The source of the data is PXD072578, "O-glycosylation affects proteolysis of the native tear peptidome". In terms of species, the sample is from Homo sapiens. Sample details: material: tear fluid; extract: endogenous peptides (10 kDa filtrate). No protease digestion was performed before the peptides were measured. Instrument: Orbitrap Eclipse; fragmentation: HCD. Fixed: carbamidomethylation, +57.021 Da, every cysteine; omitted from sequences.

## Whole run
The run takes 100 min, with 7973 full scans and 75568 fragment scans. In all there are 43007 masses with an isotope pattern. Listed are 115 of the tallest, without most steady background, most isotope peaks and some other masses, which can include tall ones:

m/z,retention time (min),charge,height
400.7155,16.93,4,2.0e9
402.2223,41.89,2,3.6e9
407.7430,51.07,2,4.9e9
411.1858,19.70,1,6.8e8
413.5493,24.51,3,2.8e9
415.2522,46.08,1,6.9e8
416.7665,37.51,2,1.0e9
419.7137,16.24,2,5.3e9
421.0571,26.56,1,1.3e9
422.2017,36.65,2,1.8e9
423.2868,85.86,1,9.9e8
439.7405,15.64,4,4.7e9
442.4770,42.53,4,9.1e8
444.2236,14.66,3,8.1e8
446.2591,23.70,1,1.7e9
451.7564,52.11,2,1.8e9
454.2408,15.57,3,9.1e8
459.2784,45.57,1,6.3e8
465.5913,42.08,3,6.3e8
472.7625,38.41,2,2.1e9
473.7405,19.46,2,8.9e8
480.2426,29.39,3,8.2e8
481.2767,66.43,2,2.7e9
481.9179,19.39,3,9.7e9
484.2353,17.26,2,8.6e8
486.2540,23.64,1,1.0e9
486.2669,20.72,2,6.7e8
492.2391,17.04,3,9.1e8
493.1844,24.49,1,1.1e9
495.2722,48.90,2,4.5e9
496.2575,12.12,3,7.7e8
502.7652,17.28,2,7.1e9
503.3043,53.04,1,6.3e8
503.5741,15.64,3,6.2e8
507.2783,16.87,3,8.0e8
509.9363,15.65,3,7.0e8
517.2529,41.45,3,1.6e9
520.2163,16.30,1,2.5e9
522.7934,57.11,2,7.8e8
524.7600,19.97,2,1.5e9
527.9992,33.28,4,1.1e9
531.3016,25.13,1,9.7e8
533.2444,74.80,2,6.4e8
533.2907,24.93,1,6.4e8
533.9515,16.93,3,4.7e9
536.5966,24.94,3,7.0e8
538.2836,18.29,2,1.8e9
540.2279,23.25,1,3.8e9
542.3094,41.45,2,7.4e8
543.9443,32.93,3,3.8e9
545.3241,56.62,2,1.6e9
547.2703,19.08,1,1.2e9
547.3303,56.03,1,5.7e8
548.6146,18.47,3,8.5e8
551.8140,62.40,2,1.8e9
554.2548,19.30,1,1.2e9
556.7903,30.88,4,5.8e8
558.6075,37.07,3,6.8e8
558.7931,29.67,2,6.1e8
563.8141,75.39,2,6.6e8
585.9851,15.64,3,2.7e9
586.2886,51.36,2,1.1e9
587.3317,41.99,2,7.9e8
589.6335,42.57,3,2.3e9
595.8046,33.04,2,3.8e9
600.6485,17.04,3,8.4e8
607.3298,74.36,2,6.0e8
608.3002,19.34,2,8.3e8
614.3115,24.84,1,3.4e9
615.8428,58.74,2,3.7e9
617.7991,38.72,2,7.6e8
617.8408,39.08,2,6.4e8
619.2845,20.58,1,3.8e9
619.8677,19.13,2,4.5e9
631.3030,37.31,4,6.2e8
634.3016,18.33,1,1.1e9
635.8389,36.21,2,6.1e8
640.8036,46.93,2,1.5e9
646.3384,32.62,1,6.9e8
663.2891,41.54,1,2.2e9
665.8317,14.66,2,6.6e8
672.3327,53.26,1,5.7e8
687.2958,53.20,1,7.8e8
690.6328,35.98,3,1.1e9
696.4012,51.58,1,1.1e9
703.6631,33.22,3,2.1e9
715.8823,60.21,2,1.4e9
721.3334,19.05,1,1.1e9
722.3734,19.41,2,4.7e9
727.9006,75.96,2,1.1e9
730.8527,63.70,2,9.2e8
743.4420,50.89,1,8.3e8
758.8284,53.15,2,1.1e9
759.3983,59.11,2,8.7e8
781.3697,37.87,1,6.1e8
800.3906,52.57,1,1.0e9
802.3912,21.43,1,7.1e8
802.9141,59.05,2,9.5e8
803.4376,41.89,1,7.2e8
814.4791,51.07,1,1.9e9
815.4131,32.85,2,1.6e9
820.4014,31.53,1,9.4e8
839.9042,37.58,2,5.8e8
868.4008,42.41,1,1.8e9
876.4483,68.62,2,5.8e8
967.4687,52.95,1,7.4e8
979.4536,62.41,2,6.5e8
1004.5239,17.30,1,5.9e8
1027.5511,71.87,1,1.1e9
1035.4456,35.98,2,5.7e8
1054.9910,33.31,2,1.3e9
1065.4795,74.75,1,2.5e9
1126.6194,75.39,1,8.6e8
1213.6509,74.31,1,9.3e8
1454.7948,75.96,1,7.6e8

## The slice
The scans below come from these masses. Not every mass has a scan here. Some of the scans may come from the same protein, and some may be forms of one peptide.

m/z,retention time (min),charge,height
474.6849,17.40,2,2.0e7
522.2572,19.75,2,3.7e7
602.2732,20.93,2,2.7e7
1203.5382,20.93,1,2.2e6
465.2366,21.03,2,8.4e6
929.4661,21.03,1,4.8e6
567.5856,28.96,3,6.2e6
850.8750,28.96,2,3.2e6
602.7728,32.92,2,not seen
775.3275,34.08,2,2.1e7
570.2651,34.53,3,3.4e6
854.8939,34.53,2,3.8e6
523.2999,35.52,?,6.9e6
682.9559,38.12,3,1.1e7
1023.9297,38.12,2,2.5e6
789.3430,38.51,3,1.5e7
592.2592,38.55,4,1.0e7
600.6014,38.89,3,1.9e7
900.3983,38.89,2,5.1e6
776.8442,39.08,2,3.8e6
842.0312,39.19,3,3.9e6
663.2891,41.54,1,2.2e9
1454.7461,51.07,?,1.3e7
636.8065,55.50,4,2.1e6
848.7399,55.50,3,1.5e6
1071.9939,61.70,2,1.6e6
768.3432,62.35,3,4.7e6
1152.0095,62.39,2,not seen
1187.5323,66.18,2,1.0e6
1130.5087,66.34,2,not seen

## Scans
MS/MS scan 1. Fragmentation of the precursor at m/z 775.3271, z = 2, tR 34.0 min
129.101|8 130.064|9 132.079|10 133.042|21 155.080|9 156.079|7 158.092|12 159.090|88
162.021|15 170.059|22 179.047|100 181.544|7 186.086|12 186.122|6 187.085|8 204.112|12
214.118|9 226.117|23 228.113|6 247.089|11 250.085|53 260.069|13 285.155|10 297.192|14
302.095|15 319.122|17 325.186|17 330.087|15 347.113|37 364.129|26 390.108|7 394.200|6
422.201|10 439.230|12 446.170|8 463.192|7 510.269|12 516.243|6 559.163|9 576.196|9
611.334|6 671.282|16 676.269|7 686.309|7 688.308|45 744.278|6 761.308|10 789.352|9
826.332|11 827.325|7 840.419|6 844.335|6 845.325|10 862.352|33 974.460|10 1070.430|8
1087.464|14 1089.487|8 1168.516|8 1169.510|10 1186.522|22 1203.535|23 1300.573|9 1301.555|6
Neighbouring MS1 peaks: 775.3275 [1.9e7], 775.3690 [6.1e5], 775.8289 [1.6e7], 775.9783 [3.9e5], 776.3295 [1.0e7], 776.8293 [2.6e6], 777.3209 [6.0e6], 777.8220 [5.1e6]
Candidates, best first:
1. WCNDGKTPGAVNAC (confidence 0.99)
Protein: Lysozyme C (LYZ, P61626)
Fragment annotation: 179.047 y1 | 159.090 immonium W | 250.085 y2 | 688.308 y7 | 347.113 b2 | 862.352 b7 | 364.129 y3 | 1203.535 y12 | 226.117 internal PGA | 1186.522 b11 | 133.042 immonium C(cam) | 319.122 a2 | 325.186 internal PGAV | 671.282 y7-NH3 | 1087.464 b10 | 439.230 internal PGAVN | 186.086 internal NA | 510.269 internal PGAVNA | 158.092 internal NA-CO | 974.460 y10 | 845.325 b7-NH3 | 285.155 internal AVN | 1169.510 b11-NH3 | 761.308 b6 | 576.196 b4 | 789.352 y8 | 559.163 b4-NH3 | 1300.573 b12 | 155.080 internal PG | 214.118 internal VN | 1089.487 y11 | 1070.430 b10-NH3 | 446.170 y4-NH3 | 1168.516 b11-H2O | 686.309 b13²⁺ | 390.108 internal CND | 463.192 y4 | 186.122 internal GK | 844.335 b7-H2O | 744.278 b6-NH3

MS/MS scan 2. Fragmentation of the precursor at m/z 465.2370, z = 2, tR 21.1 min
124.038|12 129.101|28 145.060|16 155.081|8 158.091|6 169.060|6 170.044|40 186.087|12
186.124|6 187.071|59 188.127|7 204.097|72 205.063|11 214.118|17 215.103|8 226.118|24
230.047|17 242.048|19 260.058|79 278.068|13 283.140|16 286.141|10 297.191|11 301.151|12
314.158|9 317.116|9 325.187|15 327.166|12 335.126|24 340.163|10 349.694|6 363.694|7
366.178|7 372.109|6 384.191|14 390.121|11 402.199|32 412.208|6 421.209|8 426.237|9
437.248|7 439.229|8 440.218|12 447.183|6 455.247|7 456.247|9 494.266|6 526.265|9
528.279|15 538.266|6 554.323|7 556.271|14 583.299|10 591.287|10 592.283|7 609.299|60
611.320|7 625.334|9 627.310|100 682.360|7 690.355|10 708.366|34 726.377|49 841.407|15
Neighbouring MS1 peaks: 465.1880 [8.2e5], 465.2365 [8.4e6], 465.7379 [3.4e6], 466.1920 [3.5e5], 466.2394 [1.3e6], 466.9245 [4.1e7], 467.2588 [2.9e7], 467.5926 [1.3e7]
Candidates, best first:
1. DGKTPGAVNA (confidence 0.99)
Protein: Lysozyme C (LYZ, P61626)
Fragment annotation: 627.310 b7 | 204.097 y2 | 609.299 b7-H2O | 187.071 y2-NH3 | 726.377 b8 | 708.366 b8-H2O | 402.199 b4 | 226.118 internal PGA | 214.118 internal VN | 145.060 a2 | 283.140 b3-H2O | 528.279 y6 | 325.187 internal PGAV | 384.191 b4-H2O | 556.271 b6 | 301.151 b3 | 327.166 internal TPGA | 186.087 y2-H2O | 286.141 y3-NH3 | 314.158 b7²⁺ | 439.229 internal PGAVN | 155.081 internal PG | 611.320 y7-H2O | 363.694 b8²⁺ | 186.124 internal GK | 538.266 b6-H2O

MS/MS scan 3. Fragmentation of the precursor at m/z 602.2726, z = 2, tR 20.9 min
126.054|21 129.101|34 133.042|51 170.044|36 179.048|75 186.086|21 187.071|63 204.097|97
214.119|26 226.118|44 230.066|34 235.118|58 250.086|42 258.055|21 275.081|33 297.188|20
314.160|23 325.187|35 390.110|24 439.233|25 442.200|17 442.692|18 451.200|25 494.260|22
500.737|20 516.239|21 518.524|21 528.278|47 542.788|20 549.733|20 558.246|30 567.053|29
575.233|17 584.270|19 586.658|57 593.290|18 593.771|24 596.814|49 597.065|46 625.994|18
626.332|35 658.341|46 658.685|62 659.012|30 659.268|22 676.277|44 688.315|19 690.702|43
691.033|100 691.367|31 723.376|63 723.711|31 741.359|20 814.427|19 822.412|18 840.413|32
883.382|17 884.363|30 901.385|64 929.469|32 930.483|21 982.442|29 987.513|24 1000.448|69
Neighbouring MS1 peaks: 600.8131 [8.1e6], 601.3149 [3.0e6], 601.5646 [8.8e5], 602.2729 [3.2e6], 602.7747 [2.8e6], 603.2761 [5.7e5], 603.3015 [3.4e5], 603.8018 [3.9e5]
Relative to scan 2, this peptide measures about 274.07 Da heavier. Recurring here: that scan's y2 and y6. Moved by the same mass, divided by the ion's charge: scan 2's b3 to 575.233 (b5 here), b4 to 676.277 (b6 here), b7 to 901.385 (b9 here), b7²⁺ to 451.200 (b9²⁺ here), b8 to 1000.448 (b10 here).
Candidates, best first:
1. CNDGKTPGAVNA (confidence 0.95)
Protein: Lysozyme C (LYZ, P61626)
Fragment annotation: 204.097 y2 | 1000.448 b10 | 901.385 b9 | 187.071 y2-NH3 | 133.042 a1 | 528.278 y6 | 676.277 b6 | 226.118 internal PGA | 325.187 internal PGAV | 275.081 b2 | 929.469 y10 | 884.363 b9-NH3 | 982.442 b10-H2O | 451.200 b9²⁺ | 439.233 internal PGAVN | 593.771 p-NH3²⁺ | 390.110 b3 | 186.086 y2-H2O | 258.055 b2-NH3 | 500.737 b10²⁺ | 814.427 y9 | 883.382 b9-H2O | 575.233 b5

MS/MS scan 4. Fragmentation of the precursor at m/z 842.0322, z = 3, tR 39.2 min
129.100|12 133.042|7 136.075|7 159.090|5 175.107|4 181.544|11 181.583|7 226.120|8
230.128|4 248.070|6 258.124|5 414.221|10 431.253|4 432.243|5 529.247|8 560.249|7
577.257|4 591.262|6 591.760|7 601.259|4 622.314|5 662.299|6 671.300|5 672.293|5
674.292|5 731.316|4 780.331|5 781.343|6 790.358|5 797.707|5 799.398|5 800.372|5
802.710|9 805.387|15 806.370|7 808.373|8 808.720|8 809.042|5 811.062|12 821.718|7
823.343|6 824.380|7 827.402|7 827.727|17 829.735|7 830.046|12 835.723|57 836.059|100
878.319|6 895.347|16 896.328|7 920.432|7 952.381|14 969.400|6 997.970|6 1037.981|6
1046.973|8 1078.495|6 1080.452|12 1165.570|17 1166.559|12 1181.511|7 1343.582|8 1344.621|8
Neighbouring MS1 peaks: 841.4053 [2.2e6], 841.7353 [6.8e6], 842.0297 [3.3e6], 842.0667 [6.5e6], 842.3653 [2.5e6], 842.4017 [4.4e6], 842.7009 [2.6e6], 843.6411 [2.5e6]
Candidates, best first:
1. RYWCNDGKTPGAVNACHLSCSA (confidence 0.90)
Protein: Lysozyme C (LYZ, P61626)
Fragment annotation: 895.347 b6 | 952.381 b7 | 1080.452 b8 | 1343.582 y13 | 136.075 immonium Y | 1181.511 b9 | 133.042 immonium C(cam) | 806.370 y16-H2O²⁺ | 591.760 b9²⁺+i | 878.319 b6-NH3 | 591.262 b9²⁺ | 159.090 immonium W | 674.292 y6 | 780.331 b5 | 672.293 y13²⁺

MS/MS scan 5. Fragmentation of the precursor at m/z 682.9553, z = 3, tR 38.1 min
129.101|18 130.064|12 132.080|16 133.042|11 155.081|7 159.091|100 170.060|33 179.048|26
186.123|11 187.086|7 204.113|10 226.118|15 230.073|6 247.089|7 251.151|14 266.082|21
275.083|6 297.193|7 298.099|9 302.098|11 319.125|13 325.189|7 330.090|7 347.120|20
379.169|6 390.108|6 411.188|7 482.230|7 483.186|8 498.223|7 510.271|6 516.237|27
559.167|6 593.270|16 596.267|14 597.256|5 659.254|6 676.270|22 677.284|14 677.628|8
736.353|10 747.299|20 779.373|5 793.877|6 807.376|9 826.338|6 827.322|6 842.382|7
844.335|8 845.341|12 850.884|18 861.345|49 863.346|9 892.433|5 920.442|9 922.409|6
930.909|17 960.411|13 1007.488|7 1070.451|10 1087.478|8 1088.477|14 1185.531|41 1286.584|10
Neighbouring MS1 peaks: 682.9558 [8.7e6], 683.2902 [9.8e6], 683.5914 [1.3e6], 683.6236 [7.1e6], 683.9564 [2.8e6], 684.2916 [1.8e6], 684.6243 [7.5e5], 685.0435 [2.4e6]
Compared with scan 1, this peptide measures about 497.20 Da heavier. Shared peaks include scan 1's b2, b10 and y1. Moved by the same mass: that scan's y2 to 747.299 (y6 here), y3 to 861.345 (y7 here), y4 to 960.411 (y8 here), y7 to 1185.531 (y11 here), y8 to 1286.584 (y12 here).
Candidates, best first:
1. WCNDGKTPGAVNACHLSC (confidence 0.99)
Protein: Lysozyme C (LYZ, P61626)
Fragment annotation: 159.091 immonium W | 861.345 y7 | 1185.531 y11 | 516.237 y4 | 179.048 y1 | 676.270 y5 | 266.082 y2 | 747.299 y6 | 347.120 b2 | 850.884 y16²⁺ | 930.909 y17²⁺ | 593.270 y11²⁺ | 677.284 p-NH3³⁺ | 1088.477 y10 | 960.411 y8 | 319.125 a2 | 845.341 b7-NH3 | 1070.451 b10-NH3 | 736.353 y14²⁺ | 1286.584 y12 | 298.099 internal CH | 483.186 internal NACH | 1087.478 b10 | 844.335 b7-H2O | 842.382 y16-NH3²⁺ | 325.189 internal PGAV | 247.089 internal CN-CO | 411.188 internal CHL | 498.223 y4-H2O | 379.169 y3 | 922.409 y17-NH3²⁺ | 793.877 y15²⁺ | 510.271 internal PGAVNA | 275.083 internal CN | 826.338 b15-NH3²⁺ | 559.167 b4-NH3

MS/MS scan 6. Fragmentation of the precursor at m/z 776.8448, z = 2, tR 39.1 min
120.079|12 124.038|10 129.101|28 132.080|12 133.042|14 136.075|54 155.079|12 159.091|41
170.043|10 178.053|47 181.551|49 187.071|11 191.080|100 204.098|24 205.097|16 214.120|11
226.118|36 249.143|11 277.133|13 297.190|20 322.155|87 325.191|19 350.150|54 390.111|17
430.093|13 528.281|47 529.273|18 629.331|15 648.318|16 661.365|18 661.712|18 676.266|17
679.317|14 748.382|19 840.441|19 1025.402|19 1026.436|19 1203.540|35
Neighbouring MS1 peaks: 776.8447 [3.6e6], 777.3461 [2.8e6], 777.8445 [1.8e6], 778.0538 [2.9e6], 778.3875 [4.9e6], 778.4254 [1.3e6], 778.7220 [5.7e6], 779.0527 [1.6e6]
Against scan 3, this peptide measures about 349.14 Da heavier. The peaks in common include that scan's y2 and y6. Moved by the same mass: scan 3's b6 to 1025.402 (b8 here).
Candidates, best first:
1. YWCNDGKTPGAVNA (confidence 0.90)
Protein: Lysozyme C (LYZ, P61626)
Fragment annotation: 322.155 a2 | 350.150 b2 | 136.075 immonium Y | 528.281 y6 | 159.091 immonium W | 226.118 internal PGA | 1203.540 y12 | 204.098 y2 | 1025.402 b8 | 390.111 internal CND | 629.331 y7 | 133.042 immonium C(cam) | 187.071 y2-NH3

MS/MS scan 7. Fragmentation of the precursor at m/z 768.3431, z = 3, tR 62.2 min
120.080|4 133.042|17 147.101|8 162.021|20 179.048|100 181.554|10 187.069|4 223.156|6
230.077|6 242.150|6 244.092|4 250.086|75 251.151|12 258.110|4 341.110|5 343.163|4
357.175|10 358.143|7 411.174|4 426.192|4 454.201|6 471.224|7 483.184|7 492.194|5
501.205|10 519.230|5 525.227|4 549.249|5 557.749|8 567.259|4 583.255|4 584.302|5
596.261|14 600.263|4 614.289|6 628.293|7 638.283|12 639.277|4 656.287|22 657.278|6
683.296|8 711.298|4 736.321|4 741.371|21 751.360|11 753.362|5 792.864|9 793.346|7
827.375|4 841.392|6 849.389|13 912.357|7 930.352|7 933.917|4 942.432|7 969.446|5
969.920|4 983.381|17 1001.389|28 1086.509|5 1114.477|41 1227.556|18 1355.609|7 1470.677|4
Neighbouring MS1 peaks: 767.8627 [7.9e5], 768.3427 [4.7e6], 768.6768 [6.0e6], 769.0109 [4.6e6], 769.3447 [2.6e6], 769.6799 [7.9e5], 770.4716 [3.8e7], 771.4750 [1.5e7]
Candidates, best first:
1. NACHLSCSALLQDNIADAVAC (confidence 0.99)
Protein: Lysozyme C (LYZ, P61626)
Fragment annotation: 179.048 y1 | 250.086 y2 | 1114.477 b10 | 1001.389 b9 | 1227.556 b11 | 133.042 immonium C(cam) | 983.381 b9-H2O | 596.261 b5 | 849.389 b15²⁺ | 251.151 internal HL | 501.205 b9²⁺ | 357.175 internal LQD | 683.296 b6 | 557.749 b10²⁺ | 942.432 b17²⁺ | 912.357 b8-H2O | 471.224 internal LQDN | 483.184 b4 | 930.352 b8 | 1355.609 b12 | 242.150 internal LQ | 223.156 internal HL-CO | 230.077 internal DN | 614.289 b11²⁺ | 492.194 b9-H2O²⁺ | 969.446 b18-NH3²⁺ | 244.092 internal QD | 258.110 internal ADA | 933.917 b17-NH3²⁺ | 187.069 internal AD | 343.163 internal DNI

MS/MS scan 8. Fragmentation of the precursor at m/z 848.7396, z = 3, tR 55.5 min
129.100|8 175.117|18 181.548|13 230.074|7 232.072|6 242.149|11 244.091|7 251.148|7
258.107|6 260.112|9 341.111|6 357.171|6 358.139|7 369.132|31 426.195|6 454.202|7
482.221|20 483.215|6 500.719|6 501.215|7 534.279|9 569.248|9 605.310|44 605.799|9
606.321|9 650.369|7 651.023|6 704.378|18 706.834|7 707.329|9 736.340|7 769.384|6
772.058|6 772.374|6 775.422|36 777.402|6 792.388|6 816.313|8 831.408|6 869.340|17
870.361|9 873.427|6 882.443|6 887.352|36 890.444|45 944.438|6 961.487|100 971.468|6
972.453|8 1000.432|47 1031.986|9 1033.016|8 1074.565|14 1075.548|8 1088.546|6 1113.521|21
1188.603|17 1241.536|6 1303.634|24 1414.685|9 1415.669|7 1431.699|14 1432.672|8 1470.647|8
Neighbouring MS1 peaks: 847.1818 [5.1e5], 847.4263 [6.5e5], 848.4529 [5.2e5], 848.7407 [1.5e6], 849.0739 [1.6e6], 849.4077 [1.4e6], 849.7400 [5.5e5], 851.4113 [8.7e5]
Candidates, best first:
1. ACHLSCSALLQDNIADAVACAKR (confidence 0.99)
Protein: Lysozyme C (LYZ, P61626)
Fragment annotation: 961.487 y9 | 1000.432 b9 | 890.444 y8 | 605.310 y5 | 775.422 y7 | 887.352 b8 | 369.132 b3 | 1303.634 y12 | 1113.521 b10 | 482.221 b4 | 175.117 y1 | 704.378 y6 | 869.340 b8-H2O | 1188.603 y11 | 1074.565 y10 | 1431.699 y13 | 242.149 internal LQ | 1414.685 y13-NH3 | 569.248 b5 | 1031.986 y19²⁺ | 534.279 y4 | 816.313 b7 | 1470.647 b13 | 251.148 internal HL | 244.091 internal QD | 500.719 b9²⁺ | 1088.546 y20²⁺ | 873.427 y8-NH3 | 232.072 b2 | 258.107 internal ADA

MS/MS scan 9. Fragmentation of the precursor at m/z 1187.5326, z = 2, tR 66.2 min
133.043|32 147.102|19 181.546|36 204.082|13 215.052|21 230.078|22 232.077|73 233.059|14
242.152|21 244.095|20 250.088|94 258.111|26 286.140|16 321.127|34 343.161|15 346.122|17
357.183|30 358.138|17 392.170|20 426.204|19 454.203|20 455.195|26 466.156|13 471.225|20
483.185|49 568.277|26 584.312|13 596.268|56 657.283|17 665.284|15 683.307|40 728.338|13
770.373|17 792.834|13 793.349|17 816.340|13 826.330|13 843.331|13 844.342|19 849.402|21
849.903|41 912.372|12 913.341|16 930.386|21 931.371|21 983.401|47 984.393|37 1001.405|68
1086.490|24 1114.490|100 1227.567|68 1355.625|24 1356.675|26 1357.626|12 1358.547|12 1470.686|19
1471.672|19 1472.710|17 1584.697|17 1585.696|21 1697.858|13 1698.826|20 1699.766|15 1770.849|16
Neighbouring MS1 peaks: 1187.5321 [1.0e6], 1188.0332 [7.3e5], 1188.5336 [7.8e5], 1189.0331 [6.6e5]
Against scan 7, the neutral mass is about 71.04 Da heavier. Shared peaks include scan 7's b4, b5, b6, b9, b10, b11, b12 and b15²⁺. Moved by the same mass: that scan's y1 to 250.088 (y2 here), y2 to 321.127 (y3 here).
Candidates, best first:
1. NACHLSCSALLQDNIADAVACA (confidence 0.99)
Protein: Lysozyme C (LYZ, P61626)
Fragment annotation: 1114.490 b10 | 250.088 y2 | 232.077 y2-H2O | 1227.567 b11 | 1001.405 b9 | 596.268 b5 | 483.185 b4 | 983.401 b9-H2O | 849.903 b15²⁺+i | 683.307 b6 | 984.393 b9-NH3 | 321.127 y3 | 133.043 immonium C(cam) | 357.183 internal LQD | 1356.675 y13-NH3 | 258.111 internal ADA | 1355.625 b12 | 1086.490 y20-NH3²⁺ | 230.078 internal DN | 849.402 b15²⁺ | 242.152 internal LQ | 1585.696 b14+i | 244.095 internal QD | 471.225 internal LQDN | 1470.686 b13 | 346.122 b3 | 358.138 internal QDN | 1584.697 b14 | 913.341 b8-NH3 | 665.284 b6-H2O | 466.156 b4-NH3 | 843.331 b7

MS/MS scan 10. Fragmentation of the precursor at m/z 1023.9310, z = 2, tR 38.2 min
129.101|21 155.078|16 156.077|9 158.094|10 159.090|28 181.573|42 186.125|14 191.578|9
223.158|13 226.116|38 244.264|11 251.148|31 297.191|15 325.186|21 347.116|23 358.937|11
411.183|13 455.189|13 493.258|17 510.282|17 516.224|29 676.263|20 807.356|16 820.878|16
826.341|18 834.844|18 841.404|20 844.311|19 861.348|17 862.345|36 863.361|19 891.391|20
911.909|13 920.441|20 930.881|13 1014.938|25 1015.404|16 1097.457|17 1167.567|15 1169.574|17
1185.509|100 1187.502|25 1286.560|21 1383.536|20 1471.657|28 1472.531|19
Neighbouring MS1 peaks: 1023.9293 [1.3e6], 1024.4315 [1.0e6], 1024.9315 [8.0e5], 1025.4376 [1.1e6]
The same neutral mass as scan 5, in a different charge state and at about the same time. Shared peaks include scan 5's b2, y4, y5, y7, y11 and y12.
Candidates, best first:
1. WCNDGKTPGAVNACHLSC (confidence 0.99)
Protein: Lysozyme C (LYZ, P61626)
Fragment annotation: 1185.509 y11 | 226.116 internal PGA | 862.345 b7 | 251.148 internal HL | 516.224 y4 | 159.090 immonium W | 1471.657 y14 | 1014.938 p-H2O²⁺ | 347.116 b2 | 325.186 internal PGAV | 1286.560 y12 | 676.263 y5 | 891.391 b16²⁺ | 844.311 y7-NH3 | 826.341 b15-NH3²⁺ | 834.844 b15²⁺ | 861.348 y7 | 1015.404 p-NH3²⁺ | 186.125 internal GK | 930.881 y17²⁺

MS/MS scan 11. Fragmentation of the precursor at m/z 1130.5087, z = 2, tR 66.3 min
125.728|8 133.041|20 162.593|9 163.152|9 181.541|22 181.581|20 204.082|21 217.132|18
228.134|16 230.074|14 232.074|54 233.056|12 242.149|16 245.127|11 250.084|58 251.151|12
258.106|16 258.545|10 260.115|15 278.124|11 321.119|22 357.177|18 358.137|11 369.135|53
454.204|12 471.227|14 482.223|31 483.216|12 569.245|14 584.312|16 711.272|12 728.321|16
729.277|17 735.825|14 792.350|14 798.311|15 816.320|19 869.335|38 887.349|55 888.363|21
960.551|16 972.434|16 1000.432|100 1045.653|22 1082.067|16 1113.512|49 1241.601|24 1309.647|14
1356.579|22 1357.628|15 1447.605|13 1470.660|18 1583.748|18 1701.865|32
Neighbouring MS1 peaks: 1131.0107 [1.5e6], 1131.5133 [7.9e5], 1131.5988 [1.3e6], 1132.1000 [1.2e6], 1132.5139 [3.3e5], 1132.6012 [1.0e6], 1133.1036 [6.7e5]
Relative to scan 9, this peptide measures about 114.05 Da lighter. Recurring here: that scan's y2 and y3. Moved by the same mass: scan 9's b3 to 232.074 (b2 here), b4 to 369.135 (b3 here), b5 to 482.223 (b4 here), b6 to 569.245 (b5 here), b7 to 729.277 (b6 here).
Candidates, best first:
1. ACHLSCSALLQDNIADAVACA (confidence 0.99)
Protein: Lysozyme C (LYZ, P61626)
Fragment annotation: 1000.432 b9 | 250.084 y2 | 887.349 b8 | 232.074 b2 | 369.135 b3 | 1113.512 b10 | 869.335 b8-H2O | 482.223 b4 | 1241.601 b11 | 321.119 y3 | 1356.579 b12 | 204.082 a2 | 133.041 immonium C(cam) | 816.320 b7 | 1583.748 b14 | 1470.660 b13 | 357.177 internal LQD | 729.277 b6 | 258.106 internal ADA | 242.149 internal LQ | 972.434 a9 | 228.134 internal NI | 798.311 b7-H2O | 569.245 b5 | 735.825 b13²⁺ | 711.272 b6-H2O | 251.151 internal HL | 358.137 internal QDN

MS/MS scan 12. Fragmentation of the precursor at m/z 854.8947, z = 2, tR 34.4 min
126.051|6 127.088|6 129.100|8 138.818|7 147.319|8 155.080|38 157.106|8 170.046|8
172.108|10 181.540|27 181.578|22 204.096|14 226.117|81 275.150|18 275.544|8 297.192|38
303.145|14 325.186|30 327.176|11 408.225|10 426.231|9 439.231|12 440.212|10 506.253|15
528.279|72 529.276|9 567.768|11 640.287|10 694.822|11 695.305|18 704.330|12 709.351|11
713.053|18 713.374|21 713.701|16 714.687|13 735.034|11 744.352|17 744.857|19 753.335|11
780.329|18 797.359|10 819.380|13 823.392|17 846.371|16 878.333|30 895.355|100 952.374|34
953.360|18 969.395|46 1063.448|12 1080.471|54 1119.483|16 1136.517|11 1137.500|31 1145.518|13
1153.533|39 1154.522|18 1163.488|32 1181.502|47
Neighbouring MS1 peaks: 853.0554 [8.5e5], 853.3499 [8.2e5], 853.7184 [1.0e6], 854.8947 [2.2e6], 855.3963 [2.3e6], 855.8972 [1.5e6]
Relative to scan 6, the neutral mass is about 156.10 Da heavier. Recurring here: scan 6's y2 and y6. Shifted by that mass: that scan's b2 to 506.253 (b3 here).
Candidates, best first:
1. RYWCNDGKTPGAVNA (confidence 0.99)
Protein: Lysozyme C (LYZ, P61626)
Fragment annotation: 895.355 b6 | 226.117 internal PGA | 528.279 y6 | 1080.471 b8 | 952.374 b7 | 878.333 b6-NH3 | 325.186 internal PGAV | 744.857 b13-H2O²⁺+i | 780.329 b5 | 744.352 b13-H2O²⁺ | 506.253 b3 | 204.096 y2 | 303.145 b2-NH3 | 439.231 internal PGAVN | 1063.448 b8-NH3

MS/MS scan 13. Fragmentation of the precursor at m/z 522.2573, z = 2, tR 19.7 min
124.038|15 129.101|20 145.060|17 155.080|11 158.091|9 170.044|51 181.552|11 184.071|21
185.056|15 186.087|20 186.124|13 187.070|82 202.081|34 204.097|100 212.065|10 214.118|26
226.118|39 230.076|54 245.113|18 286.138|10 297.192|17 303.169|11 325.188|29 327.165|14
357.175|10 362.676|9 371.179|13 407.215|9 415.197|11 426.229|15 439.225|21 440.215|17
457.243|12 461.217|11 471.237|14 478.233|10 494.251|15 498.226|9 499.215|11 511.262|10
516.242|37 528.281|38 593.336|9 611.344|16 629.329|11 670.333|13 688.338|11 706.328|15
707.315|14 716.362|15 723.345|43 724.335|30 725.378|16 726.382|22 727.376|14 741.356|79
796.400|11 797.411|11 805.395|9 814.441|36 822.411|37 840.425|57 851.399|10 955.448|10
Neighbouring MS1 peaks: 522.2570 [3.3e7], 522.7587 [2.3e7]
Relative to scan 2, this peptide measures about 114.04 Da heavier. The peaks in common include scan 2's y2 and y6. Moved by the same mass, divided by the ion's charge: that scan's b3 to 415.197 (b4 here), b4 to 516.242 (b5 here), b7 to 741.356 (b8 here), b7²⁺ to 371.179 (b8²⁺ here), b8 to 840.425 (b9 here).
Candidates, best first:
1. NDGKTPGAVNA (confidence 0.99)
Protein: Lysozyme C (LYZ, P61626)
Fragment annotation: 204.097 y2 | 187.070 y2-NH3 | 741.356 b8 | 840.425 b9 | 230.076 b2 | 723.345 b8-H2O | 226.118 internal PGA | 528.281 y6 | 516.242 b5 | 822.411 b9-H2O | 814.441 y9 | 202.081 a2 | 724.335 b8-NH3 | 325.188 internal PGAV | 214.118 internal VN | 186.087 y2-H2O | 327.165 internal TPGA | 186.124 internal GK | 371.179 b8²⁺ | 155.080 internal PG | 303.169 y3 | 797.411 y9-NH3 | 415.197 b4 | 499.215 b5-NH3 | 629.329 y7 | 212.065 b2-H2O | 286.138 y3-NH3 | 357.175 y4-NH3 | 498.226 b5-H2O

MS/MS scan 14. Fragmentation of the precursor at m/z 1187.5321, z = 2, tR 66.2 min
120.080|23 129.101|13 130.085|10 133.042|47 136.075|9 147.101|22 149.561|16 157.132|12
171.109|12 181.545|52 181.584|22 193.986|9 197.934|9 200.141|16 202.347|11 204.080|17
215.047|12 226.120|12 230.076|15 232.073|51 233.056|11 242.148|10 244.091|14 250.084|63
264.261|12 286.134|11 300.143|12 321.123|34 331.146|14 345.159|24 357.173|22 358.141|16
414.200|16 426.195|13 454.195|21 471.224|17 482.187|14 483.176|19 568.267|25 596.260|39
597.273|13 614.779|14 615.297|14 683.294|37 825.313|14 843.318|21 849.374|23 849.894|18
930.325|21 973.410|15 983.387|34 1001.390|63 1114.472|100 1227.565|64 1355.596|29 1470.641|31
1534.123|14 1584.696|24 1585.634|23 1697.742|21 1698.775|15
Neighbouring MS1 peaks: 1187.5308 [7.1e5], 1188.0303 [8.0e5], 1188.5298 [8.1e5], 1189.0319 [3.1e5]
The same precursor as scan 9 and at about the same time. Recurring here: scan 9's b7, b9, b10, b11, b12, b14, y2 and y3.
Candidates, best first:
1. NACHLSCSALLQDNIADAVACA (confidence 0.99)
Protein: Lysozyme C (LYZ, P61626)
Fragment annotation: 1114.472 b10 | 1227.565 b11 | 1001.390 b9 | 250.084 y2 | 232.073 y2-H2O | 133.042 immonium C(cam) | 596.260 b5 | 683.294 b6 | 321.123 y3 | 983.387 b9-H2O | 1470.641 b13 | 1355.596 b12 | 568.267 a5 | 1584.696 b14 | 849.374 b15²⁺ | 357.173 internal LQD | 1697.742 b15 | 843.318 b7 | 483.176 b4 | 414.200 internal DNIA | 230.076 internal DN | 825.313 b7-H2O | 244.091 internal QD | 242.148 internal LQ

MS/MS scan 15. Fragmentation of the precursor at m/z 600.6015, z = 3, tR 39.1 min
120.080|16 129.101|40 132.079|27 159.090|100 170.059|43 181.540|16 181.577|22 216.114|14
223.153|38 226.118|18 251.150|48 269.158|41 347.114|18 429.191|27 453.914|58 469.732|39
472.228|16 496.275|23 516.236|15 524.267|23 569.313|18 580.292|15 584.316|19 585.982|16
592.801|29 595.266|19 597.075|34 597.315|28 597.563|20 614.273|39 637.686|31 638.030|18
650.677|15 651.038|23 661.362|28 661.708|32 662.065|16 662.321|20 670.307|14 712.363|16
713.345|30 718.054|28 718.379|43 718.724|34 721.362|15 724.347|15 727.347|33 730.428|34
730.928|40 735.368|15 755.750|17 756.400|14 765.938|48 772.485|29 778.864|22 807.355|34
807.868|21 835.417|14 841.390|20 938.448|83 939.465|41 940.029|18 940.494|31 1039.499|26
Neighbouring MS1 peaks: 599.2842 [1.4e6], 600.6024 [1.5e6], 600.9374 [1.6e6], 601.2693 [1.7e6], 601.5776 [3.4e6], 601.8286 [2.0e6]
Compared with scan 5, this peptide measures about 247.06 Da lighter. Shared peaks include scan 5's b2. Moved by the same mass, divided by the ion's charge: that scan's y7 to 614.273 (y5 here), y8 to 713.345 (y6 here), y11 to 938.448 (y9 here), y11²⁺ to 469.732 (y9²⁺ here), y12 to 1039.499 (y10 here).
Candidates, best first:
1. WCNDGKTPGAVNACHL (confidence 0.99)
Protein: Lysozyme C (LYZ, P61626)
Fragment annotation: 159.090 immonium W | 938.448 y9 | 251.150 y2-H2O | 269.158 y2 | 469.732 y9²⁺ | 614.273 y5 | 807.355 y15²⁺ | 727.347 y14²⁺ | 713.345 y6 | 429.191 y3 | 1039.499 y10 | 841.390 y8 | 226.118 internal PGA | 347.114 b2

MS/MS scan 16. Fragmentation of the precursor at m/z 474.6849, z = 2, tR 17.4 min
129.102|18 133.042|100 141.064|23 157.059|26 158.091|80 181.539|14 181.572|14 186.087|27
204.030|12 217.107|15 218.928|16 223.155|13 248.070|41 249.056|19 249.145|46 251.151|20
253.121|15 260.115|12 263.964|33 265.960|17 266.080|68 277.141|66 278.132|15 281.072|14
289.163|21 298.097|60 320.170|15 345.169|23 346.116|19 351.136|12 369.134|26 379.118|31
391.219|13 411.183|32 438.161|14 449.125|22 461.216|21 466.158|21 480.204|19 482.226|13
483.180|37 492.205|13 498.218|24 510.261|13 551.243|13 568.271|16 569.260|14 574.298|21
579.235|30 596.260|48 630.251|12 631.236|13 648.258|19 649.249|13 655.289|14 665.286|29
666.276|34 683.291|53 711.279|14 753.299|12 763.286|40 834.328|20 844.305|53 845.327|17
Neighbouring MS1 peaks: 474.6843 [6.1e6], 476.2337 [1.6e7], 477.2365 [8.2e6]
Relative to scan 7, this peptide measures about 1354.65 Da lighter. Shared peaks include that scan's b4, b5 and b6.
Candidates, best first:
1. NACHLSCS (confidence 0.98)
Protein: Lysozyme C (LYZ, P61626)
Fragment annotation: 133.042 immonium C(cam) | 158.091 a2 | 266.080 y2 | 683.291 b6 | 596.260 b5 | 248.070 y2-H2O | 763.286 y6 | 483.180 b4 | 411.183 internal CHL | 579.235 b5-NH3 | 665.286 b6-H2O | 186.087 b2 | 369.134 internal ACH | 834.328 y7 | 346.116 b3

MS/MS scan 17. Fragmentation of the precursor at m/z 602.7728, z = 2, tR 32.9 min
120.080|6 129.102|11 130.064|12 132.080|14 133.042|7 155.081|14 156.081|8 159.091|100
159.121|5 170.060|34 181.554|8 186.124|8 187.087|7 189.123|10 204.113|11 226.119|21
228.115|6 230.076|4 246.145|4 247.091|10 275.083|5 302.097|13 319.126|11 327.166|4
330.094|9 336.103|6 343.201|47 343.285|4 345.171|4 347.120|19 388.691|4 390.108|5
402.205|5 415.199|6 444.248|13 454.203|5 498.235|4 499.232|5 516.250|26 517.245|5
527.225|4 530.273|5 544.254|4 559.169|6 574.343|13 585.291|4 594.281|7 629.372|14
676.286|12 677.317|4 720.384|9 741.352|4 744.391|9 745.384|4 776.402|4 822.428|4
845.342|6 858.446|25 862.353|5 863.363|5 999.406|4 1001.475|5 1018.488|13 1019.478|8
Relative to scan 1, this peptide measures about 345.11 Da lighter. Recurring here: that scan's b2 and b7. Moved by the same mass: scan 1's y7 to 343.201 (y4 here), y8 to 444.248 (y5 here), y11 to 744.391 (y8 here), y12 to 858.446 (y9 here).
Candidates, best first:
1. WCNDGKTPGAV (confidence 0.99)
Protein: Lysozyme C (LYZ, P61626)
Fragment annotation: 159.091 immonium W | 343.201 y4 | 858.446 y9 | 226.119 internal PGA | 347.120 b2 | 629.372 y7 | 1018.488 y10 | 444.248 y5 | 319.126 a2 | 189.123 y2 | 744.391 y8 | 133.042 immonium C(cam) | 415.199 internal NDGK | 559.169 b4-NH3 | 845.342 b7-NH3 | 863.363 b7+i | 862.353 b7 | 390.108 internal CND | 327.166 internal TPGA | 999.406 b9-NH3 | 246.145 y3

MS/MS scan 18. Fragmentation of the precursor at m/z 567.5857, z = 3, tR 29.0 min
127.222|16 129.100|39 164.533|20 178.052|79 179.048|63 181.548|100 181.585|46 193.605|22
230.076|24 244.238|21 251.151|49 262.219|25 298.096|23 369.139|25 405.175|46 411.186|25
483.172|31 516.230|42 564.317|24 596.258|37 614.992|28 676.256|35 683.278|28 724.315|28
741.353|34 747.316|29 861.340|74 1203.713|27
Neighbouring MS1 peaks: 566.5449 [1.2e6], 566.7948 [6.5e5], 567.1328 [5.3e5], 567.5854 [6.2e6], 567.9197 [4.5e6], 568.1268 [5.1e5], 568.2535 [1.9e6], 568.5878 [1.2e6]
Compared with scan 5, this peptide measures about 346.11 Da lighter. Recurring here: scan 5's y1, y4, y5 and y7. Moved by the same mass: that scan's b10 to 741.353 (b8 here).
Candidates, best first:
1. NDGKTPGAVNACHLSC (confidence 0.90)
Protein: Lysozyme C (LYZ, P61626)
Fragment annotation: 861.340 y7 | 179.048 y1 | 516.230 y4 | 596.258 b6-NH3 | 676.256 y5 | 741.353 b8 | 724.315 b8-NH3 | 230.076 b2

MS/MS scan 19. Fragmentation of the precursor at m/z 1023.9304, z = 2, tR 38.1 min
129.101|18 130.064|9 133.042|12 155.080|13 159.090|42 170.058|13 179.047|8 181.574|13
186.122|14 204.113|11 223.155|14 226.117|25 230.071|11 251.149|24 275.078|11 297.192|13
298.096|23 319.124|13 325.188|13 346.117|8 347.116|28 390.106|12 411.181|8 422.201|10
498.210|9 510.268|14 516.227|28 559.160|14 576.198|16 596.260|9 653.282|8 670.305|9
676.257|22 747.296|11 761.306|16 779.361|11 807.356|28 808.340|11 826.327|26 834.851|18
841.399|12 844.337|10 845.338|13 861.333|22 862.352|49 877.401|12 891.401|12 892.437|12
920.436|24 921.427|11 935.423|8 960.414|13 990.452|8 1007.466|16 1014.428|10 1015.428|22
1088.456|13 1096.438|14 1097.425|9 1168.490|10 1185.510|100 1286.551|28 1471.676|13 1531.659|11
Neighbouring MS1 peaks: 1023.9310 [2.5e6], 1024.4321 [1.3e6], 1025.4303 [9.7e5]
Same precursor as scan 10 and at about the same time. Shared peaks include scan 10's b15²⁺, b16²⁺, y4, y5, y7, y11, y12 and y14.
Candidates, best first:
1. WCNDGKTPGAVNACHLSC (confidence 0.99)
Protein: Lysozyme C (LYZ, P61626)
Fragment annotation: 1185.510 y11 | 862.352 b7 | 159.090 immonium W | 1286.551 y12 | 516.227 y4 | 347.116 b2 | 826.327 b15-NH3²⁺ | 226.117 internal PGA | 251.149 internal HL | 298.096 internal CH | 676.257 y5 | 861.333 y7 | 1015.428 p-NH3²⁺ | 834.851 b15²⁺ | 761.306 b6 | 576.198 b4 | 223.155 internal HL-CO | 510.268 internal PGAVNA | 186.122 internal GK | 559.160 b4-NH3 | 319.124 a2 | 1088.456 y10 | 1471.676 y14 | 325.188 internal PGAV | 845.338 b7-NH3 | 960.414 y8 | 155.080 internal PG | 390.106 internal CND | 891.401 b16²⁺ | 133.042 immonium C(cam) | 747.296 y6 | 1531.659 b14 | 1168.490 y11-NH3 | 844.337 b7-H2O | 1014.428 y9-NH3 | 498.210 y4-H2O | 411.181 internal CHL | 346.117 internal NAC | 179.047 y1

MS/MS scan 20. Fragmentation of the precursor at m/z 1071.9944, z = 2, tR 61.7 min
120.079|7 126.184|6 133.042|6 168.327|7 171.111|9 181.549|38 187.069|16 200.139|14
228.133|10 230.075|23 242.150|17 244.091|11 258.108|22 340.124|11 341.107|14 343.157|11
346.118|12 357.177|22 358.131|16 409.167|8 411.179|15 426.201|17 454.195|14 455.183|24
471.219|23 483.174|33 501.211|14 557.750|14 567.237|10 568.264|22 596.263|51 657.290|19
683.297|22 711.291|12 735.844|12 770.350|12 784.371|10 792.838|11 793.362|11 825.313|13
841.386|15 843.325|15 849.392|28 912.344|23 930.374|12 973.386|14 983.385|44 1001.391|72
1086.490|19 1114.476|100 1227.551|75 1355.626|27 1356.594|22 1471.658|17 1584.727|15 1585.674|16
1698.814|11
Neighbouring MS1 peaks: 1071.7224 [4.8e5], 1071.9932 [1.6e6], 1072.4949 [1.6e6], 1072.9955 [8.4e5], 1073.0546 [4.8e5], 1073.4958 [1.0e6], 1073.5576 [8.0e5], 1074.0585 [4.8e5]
Compared with scan 7, the neutral mass is about 160.03 Da lighter. Recurring here: scan 7's b5, b6, b9, b10, b10²⁺, b11, b12 and b15²⁺.
Candidates, best first:
1. NACHLSCSALLQDNIADAVA (confidence 0.99)
Protein: Lysozyme C (LYZ, P61626)
Fragment annotation: 1114.476 b10 | 1227.551 b11 | 1001.391 b9 | 596.263 b5 | 983.385 b9-H2O | 483.174 b4 | 849.392 b15²⁺ | 1355.626 b12 | 455.183 a4 | 471.219 internal LQDN | 912.344 b8-H2O | 357.177 y4-H2O | 258.108 internal ADA | 683.297 b6 | 568.264 a5 | 242.150 y3-H2O | 187.069 internal AD | 411.179 internal CHL | 843.325 b7 | 200.139 internal NI-CO | 557.750 b10²⁺ | 825.313 b7-H2O | 346.118 b3 | 244.091 internal QD | 792.838 b14²⁺ | 228.133 internal NI | 171.111 y2-H2O | 133.042 immonium C(cam)

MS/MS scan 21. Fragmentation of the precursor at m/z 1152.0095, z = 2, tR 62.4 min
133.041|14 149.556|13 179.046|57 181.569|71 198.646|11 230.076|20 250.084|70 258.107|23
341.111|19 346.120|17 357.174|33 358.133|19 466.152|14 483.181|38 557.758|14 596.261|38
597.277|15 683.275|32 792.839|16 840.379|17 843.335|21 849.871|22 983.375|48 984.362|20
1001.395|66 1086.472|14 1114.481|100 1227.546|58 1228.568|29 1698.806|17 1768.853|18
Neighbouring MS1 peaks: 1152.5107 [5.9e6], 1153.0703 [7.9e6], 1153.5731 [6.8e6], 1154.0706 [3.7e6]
Same neutral mass as scan 7, in a different charge state and at about the same time. The peaks in common include that scan's b4, b5, b9, b10, b11, y1 and y2.
Candidates, best first:
1. NACHLSCSALLQDNIADAVAC (confidence 0.99)
Protein: Lysozyme C (LYZ, P61626)
Fragment annotation: 1114.481 b10 | 250.084 y2 | 1001.395 b9 | 1227.546 b11 | 179.046 y1 | 983.375 b9-H2O | 596.261 b5 | 483.181 b4 | 258.107 internal ADA | 843.335 b7 | 230.076 internal DN | 984.362 b9-NH3 | 358.133 internal QDN | 346.120 b3 | 840.379 b15-H2O²⁺ | 792.839 b14²⁺ | 466.152 b4-NH3 | 1086.472 y20-NH3²⁺

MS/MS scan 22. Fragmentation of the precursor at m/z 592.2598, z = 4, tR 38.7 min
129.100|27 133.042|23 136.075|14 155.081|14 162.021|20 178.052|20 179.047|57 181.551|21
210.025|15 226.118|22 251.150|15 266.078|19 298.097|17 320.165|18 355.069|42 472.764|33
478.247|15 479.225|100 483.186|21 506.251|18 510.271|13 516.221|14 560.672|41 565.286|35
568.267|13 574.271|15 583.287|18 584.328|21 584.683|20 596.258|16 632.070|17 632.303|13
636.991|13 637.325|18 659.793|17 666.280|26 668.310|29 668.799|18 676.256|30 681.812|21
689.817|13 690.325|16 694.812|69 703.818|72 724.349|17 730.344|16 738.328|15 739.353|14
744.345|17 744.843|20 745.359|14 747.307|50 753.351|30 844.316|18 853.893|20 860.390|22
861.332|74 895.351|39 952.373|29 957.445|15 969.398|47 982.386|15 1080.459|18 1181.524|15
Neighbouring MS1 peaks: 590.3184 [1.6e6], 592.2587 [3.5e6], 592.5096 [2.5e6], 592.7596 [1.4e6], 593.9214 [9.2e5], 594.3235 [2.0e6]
Compared with scan 4, this peptide measures about 158.06 Da lighter. Shared peaks include scan 4's b6, b7, b8 and b9. Moved by the same mass: scan 4's y6 to 516.221 (y4 here).
Candidates, best first:
1. RYWCNDGKTPGAVNACHLSC (confidence 0.99)
Protein: Lysozyme C (LYZ, P61626)
Fragment annotation: 861.332 y7 | 703.818 b12²⁺ | 694.812 b12-H2O²⁺ | 179.047 y1 | 895.351 b6 | 676.256 y5 | 753.351 b13²⁺ | 952.373 b7 | 666.280 b4 | 133.042 immonium C(cam) | 226.118 internal PGA | 744.843 b13-NH3²⁺ | 266.078 y2 | 1080.459 b8 | 844.316 y7-NH3 | 506.251 b3 | 744.345 b13-H2O²⁺ | 659.793 b11-NH3²⁺ | 1181.524 b9 | 478.247 a3 | 136.075 immonium Y | 516.221 y4

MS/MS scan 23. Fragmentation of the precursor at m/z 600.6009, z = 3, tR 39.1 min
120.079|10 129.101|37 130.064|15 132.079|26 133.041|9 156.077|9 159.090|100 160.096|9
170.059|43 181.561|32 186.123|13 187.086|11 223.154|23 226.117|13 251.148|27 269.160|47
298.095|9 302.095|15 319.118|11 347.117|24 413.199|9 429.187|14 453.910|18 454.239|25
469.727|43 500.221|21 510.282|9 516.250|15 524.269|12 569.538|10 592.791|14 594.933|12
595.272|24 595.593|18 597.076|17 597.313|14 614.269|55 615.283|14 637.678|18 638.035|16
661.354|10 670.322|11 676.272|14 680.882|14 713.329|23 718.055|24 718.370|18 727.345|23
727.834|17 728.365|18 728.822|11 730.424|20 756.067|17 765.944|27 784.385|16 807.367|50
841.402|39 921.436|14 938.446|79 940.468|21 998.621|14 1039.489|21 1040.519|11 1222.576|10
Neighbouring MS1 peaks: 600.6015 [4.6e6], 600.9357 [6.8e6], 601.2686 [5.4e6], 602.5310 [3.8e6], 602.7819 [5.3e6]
The same precursor as scan 15 and at about the same time. Shared peaks include that scan's y5, y6, y8, y9, y9²⁺, y10, y14²⁺ and y15²⁺.
Candidates, best first:
1. WCNDGKTPGAVNACHL (confidence 0.99)
Protein: Lysozyme C (LYZ, P61626)
Fragment annotation: 159.090 immonium W | 938.446 y9 | 614.269 y5 | 807.367 y15²⁺ | 269.160 y2 | 469.727 y9²⁺ | 841.402 y8 | 251.148 y2-H2O | 347.117 b2 | 595.272 p-NH3³⁺+i | 727.345 y14²⁺ | 713.329 y6 | 500.221 y4 | 1039.489 y10 | 784.385 y7 | 429.187 y3 | 921.436 y9-NH3 | 186.123 internal GK | 226.117 internal PGA | 594.933 p-NH3³⁺ | 670.322 y13²⁺ | 319.118 a2 | 160.096 immonium W+i | 133.041 immonium C(cam) | 298.095 internal CH

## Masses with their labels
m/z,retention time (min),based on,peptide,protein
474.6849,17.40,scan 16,NACHLSCS,LYZ
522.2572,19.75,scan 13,NDGKTPGAVNA,LYZ
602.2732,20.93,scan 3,CNDGKTPGAVNA,LYZ
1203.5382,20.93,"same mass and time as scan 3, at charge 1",CNDGKTPGAVNA,LYZ
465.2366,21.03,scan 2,DGKTPGAVNA,LYZ
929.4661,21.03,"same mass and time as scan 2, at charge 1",DGKTPGAVNA,LYZ
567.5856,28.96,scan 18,NDGKTPGAVNACHLSC,LYZ
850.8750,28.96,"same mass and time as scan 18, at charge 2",NDGKTPGAVNACHLSC,LYZ
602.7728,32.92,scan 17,WCNDGKTPGAV,LYZ
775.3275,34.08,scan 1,WCNDGKTPGAVNAC,LYZ
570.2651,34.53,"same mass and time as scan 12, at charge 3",RYWCNDGKTPGAVNA,LYZ
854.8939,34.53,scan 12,RYWCNDGKTPGAVNA,LYZ
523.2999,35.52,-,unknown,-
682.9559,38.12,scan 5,WCNDGKTPGAVNACHLSC,LYZ
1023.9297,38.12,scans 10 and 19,WCNDGKTPGAVNACHLSC,LYZ
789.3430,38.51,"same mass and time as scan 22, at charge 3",RYWCNDGKTPGAVNACHLSC,LYZ
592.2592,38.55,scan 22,RYWCNDGKTPGAVNACHLSC,LYZ
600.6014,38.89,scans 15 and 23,WCNDGKTPGAVNACHL,LYZ
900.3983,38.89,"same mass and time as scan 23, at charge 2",WCNDGKTPGAVNACHL,LYZ
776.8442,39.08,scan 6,YWCNDGKTPGAVNA,LYZ
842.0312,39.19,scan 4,RYWCNDGKTPGAVNACHLSCSA,LYZ
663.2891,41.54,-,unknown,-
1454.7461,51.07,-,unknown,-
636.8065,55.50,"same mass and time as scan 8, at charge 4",ACHLSCSALLQDNIADAVACAKR,LYZ
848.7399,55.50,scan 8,ACHLSCSALLQDNIADAVACAKR,LYZ
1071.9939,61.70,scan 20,NACHLSCSALLQDNIADAVA,LYZ
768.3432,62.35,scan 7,NACHLSCSALLQDNIADAVAC,LYZ
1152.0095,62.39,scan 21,NACHLSCSALLQDNIADAVAC,LYZ
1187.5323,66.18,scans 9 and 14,NACHLSCSALLQDNIADAVACA,LYZ
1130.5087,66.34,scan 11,ACHLSCSALLQDNIADAVACA,LYZ

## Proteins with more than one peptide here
- Scans 1, 2, 3, 4, 5, 6, 7, 8, 9, 10, 11, 12, 13, 14, 15, 16, 17, 18, 19, 20, 21, 22 and 23: 18 peptides of Lysozyme C (LYZ, P61626). These scans cover residues 80-116 of its 148 residues.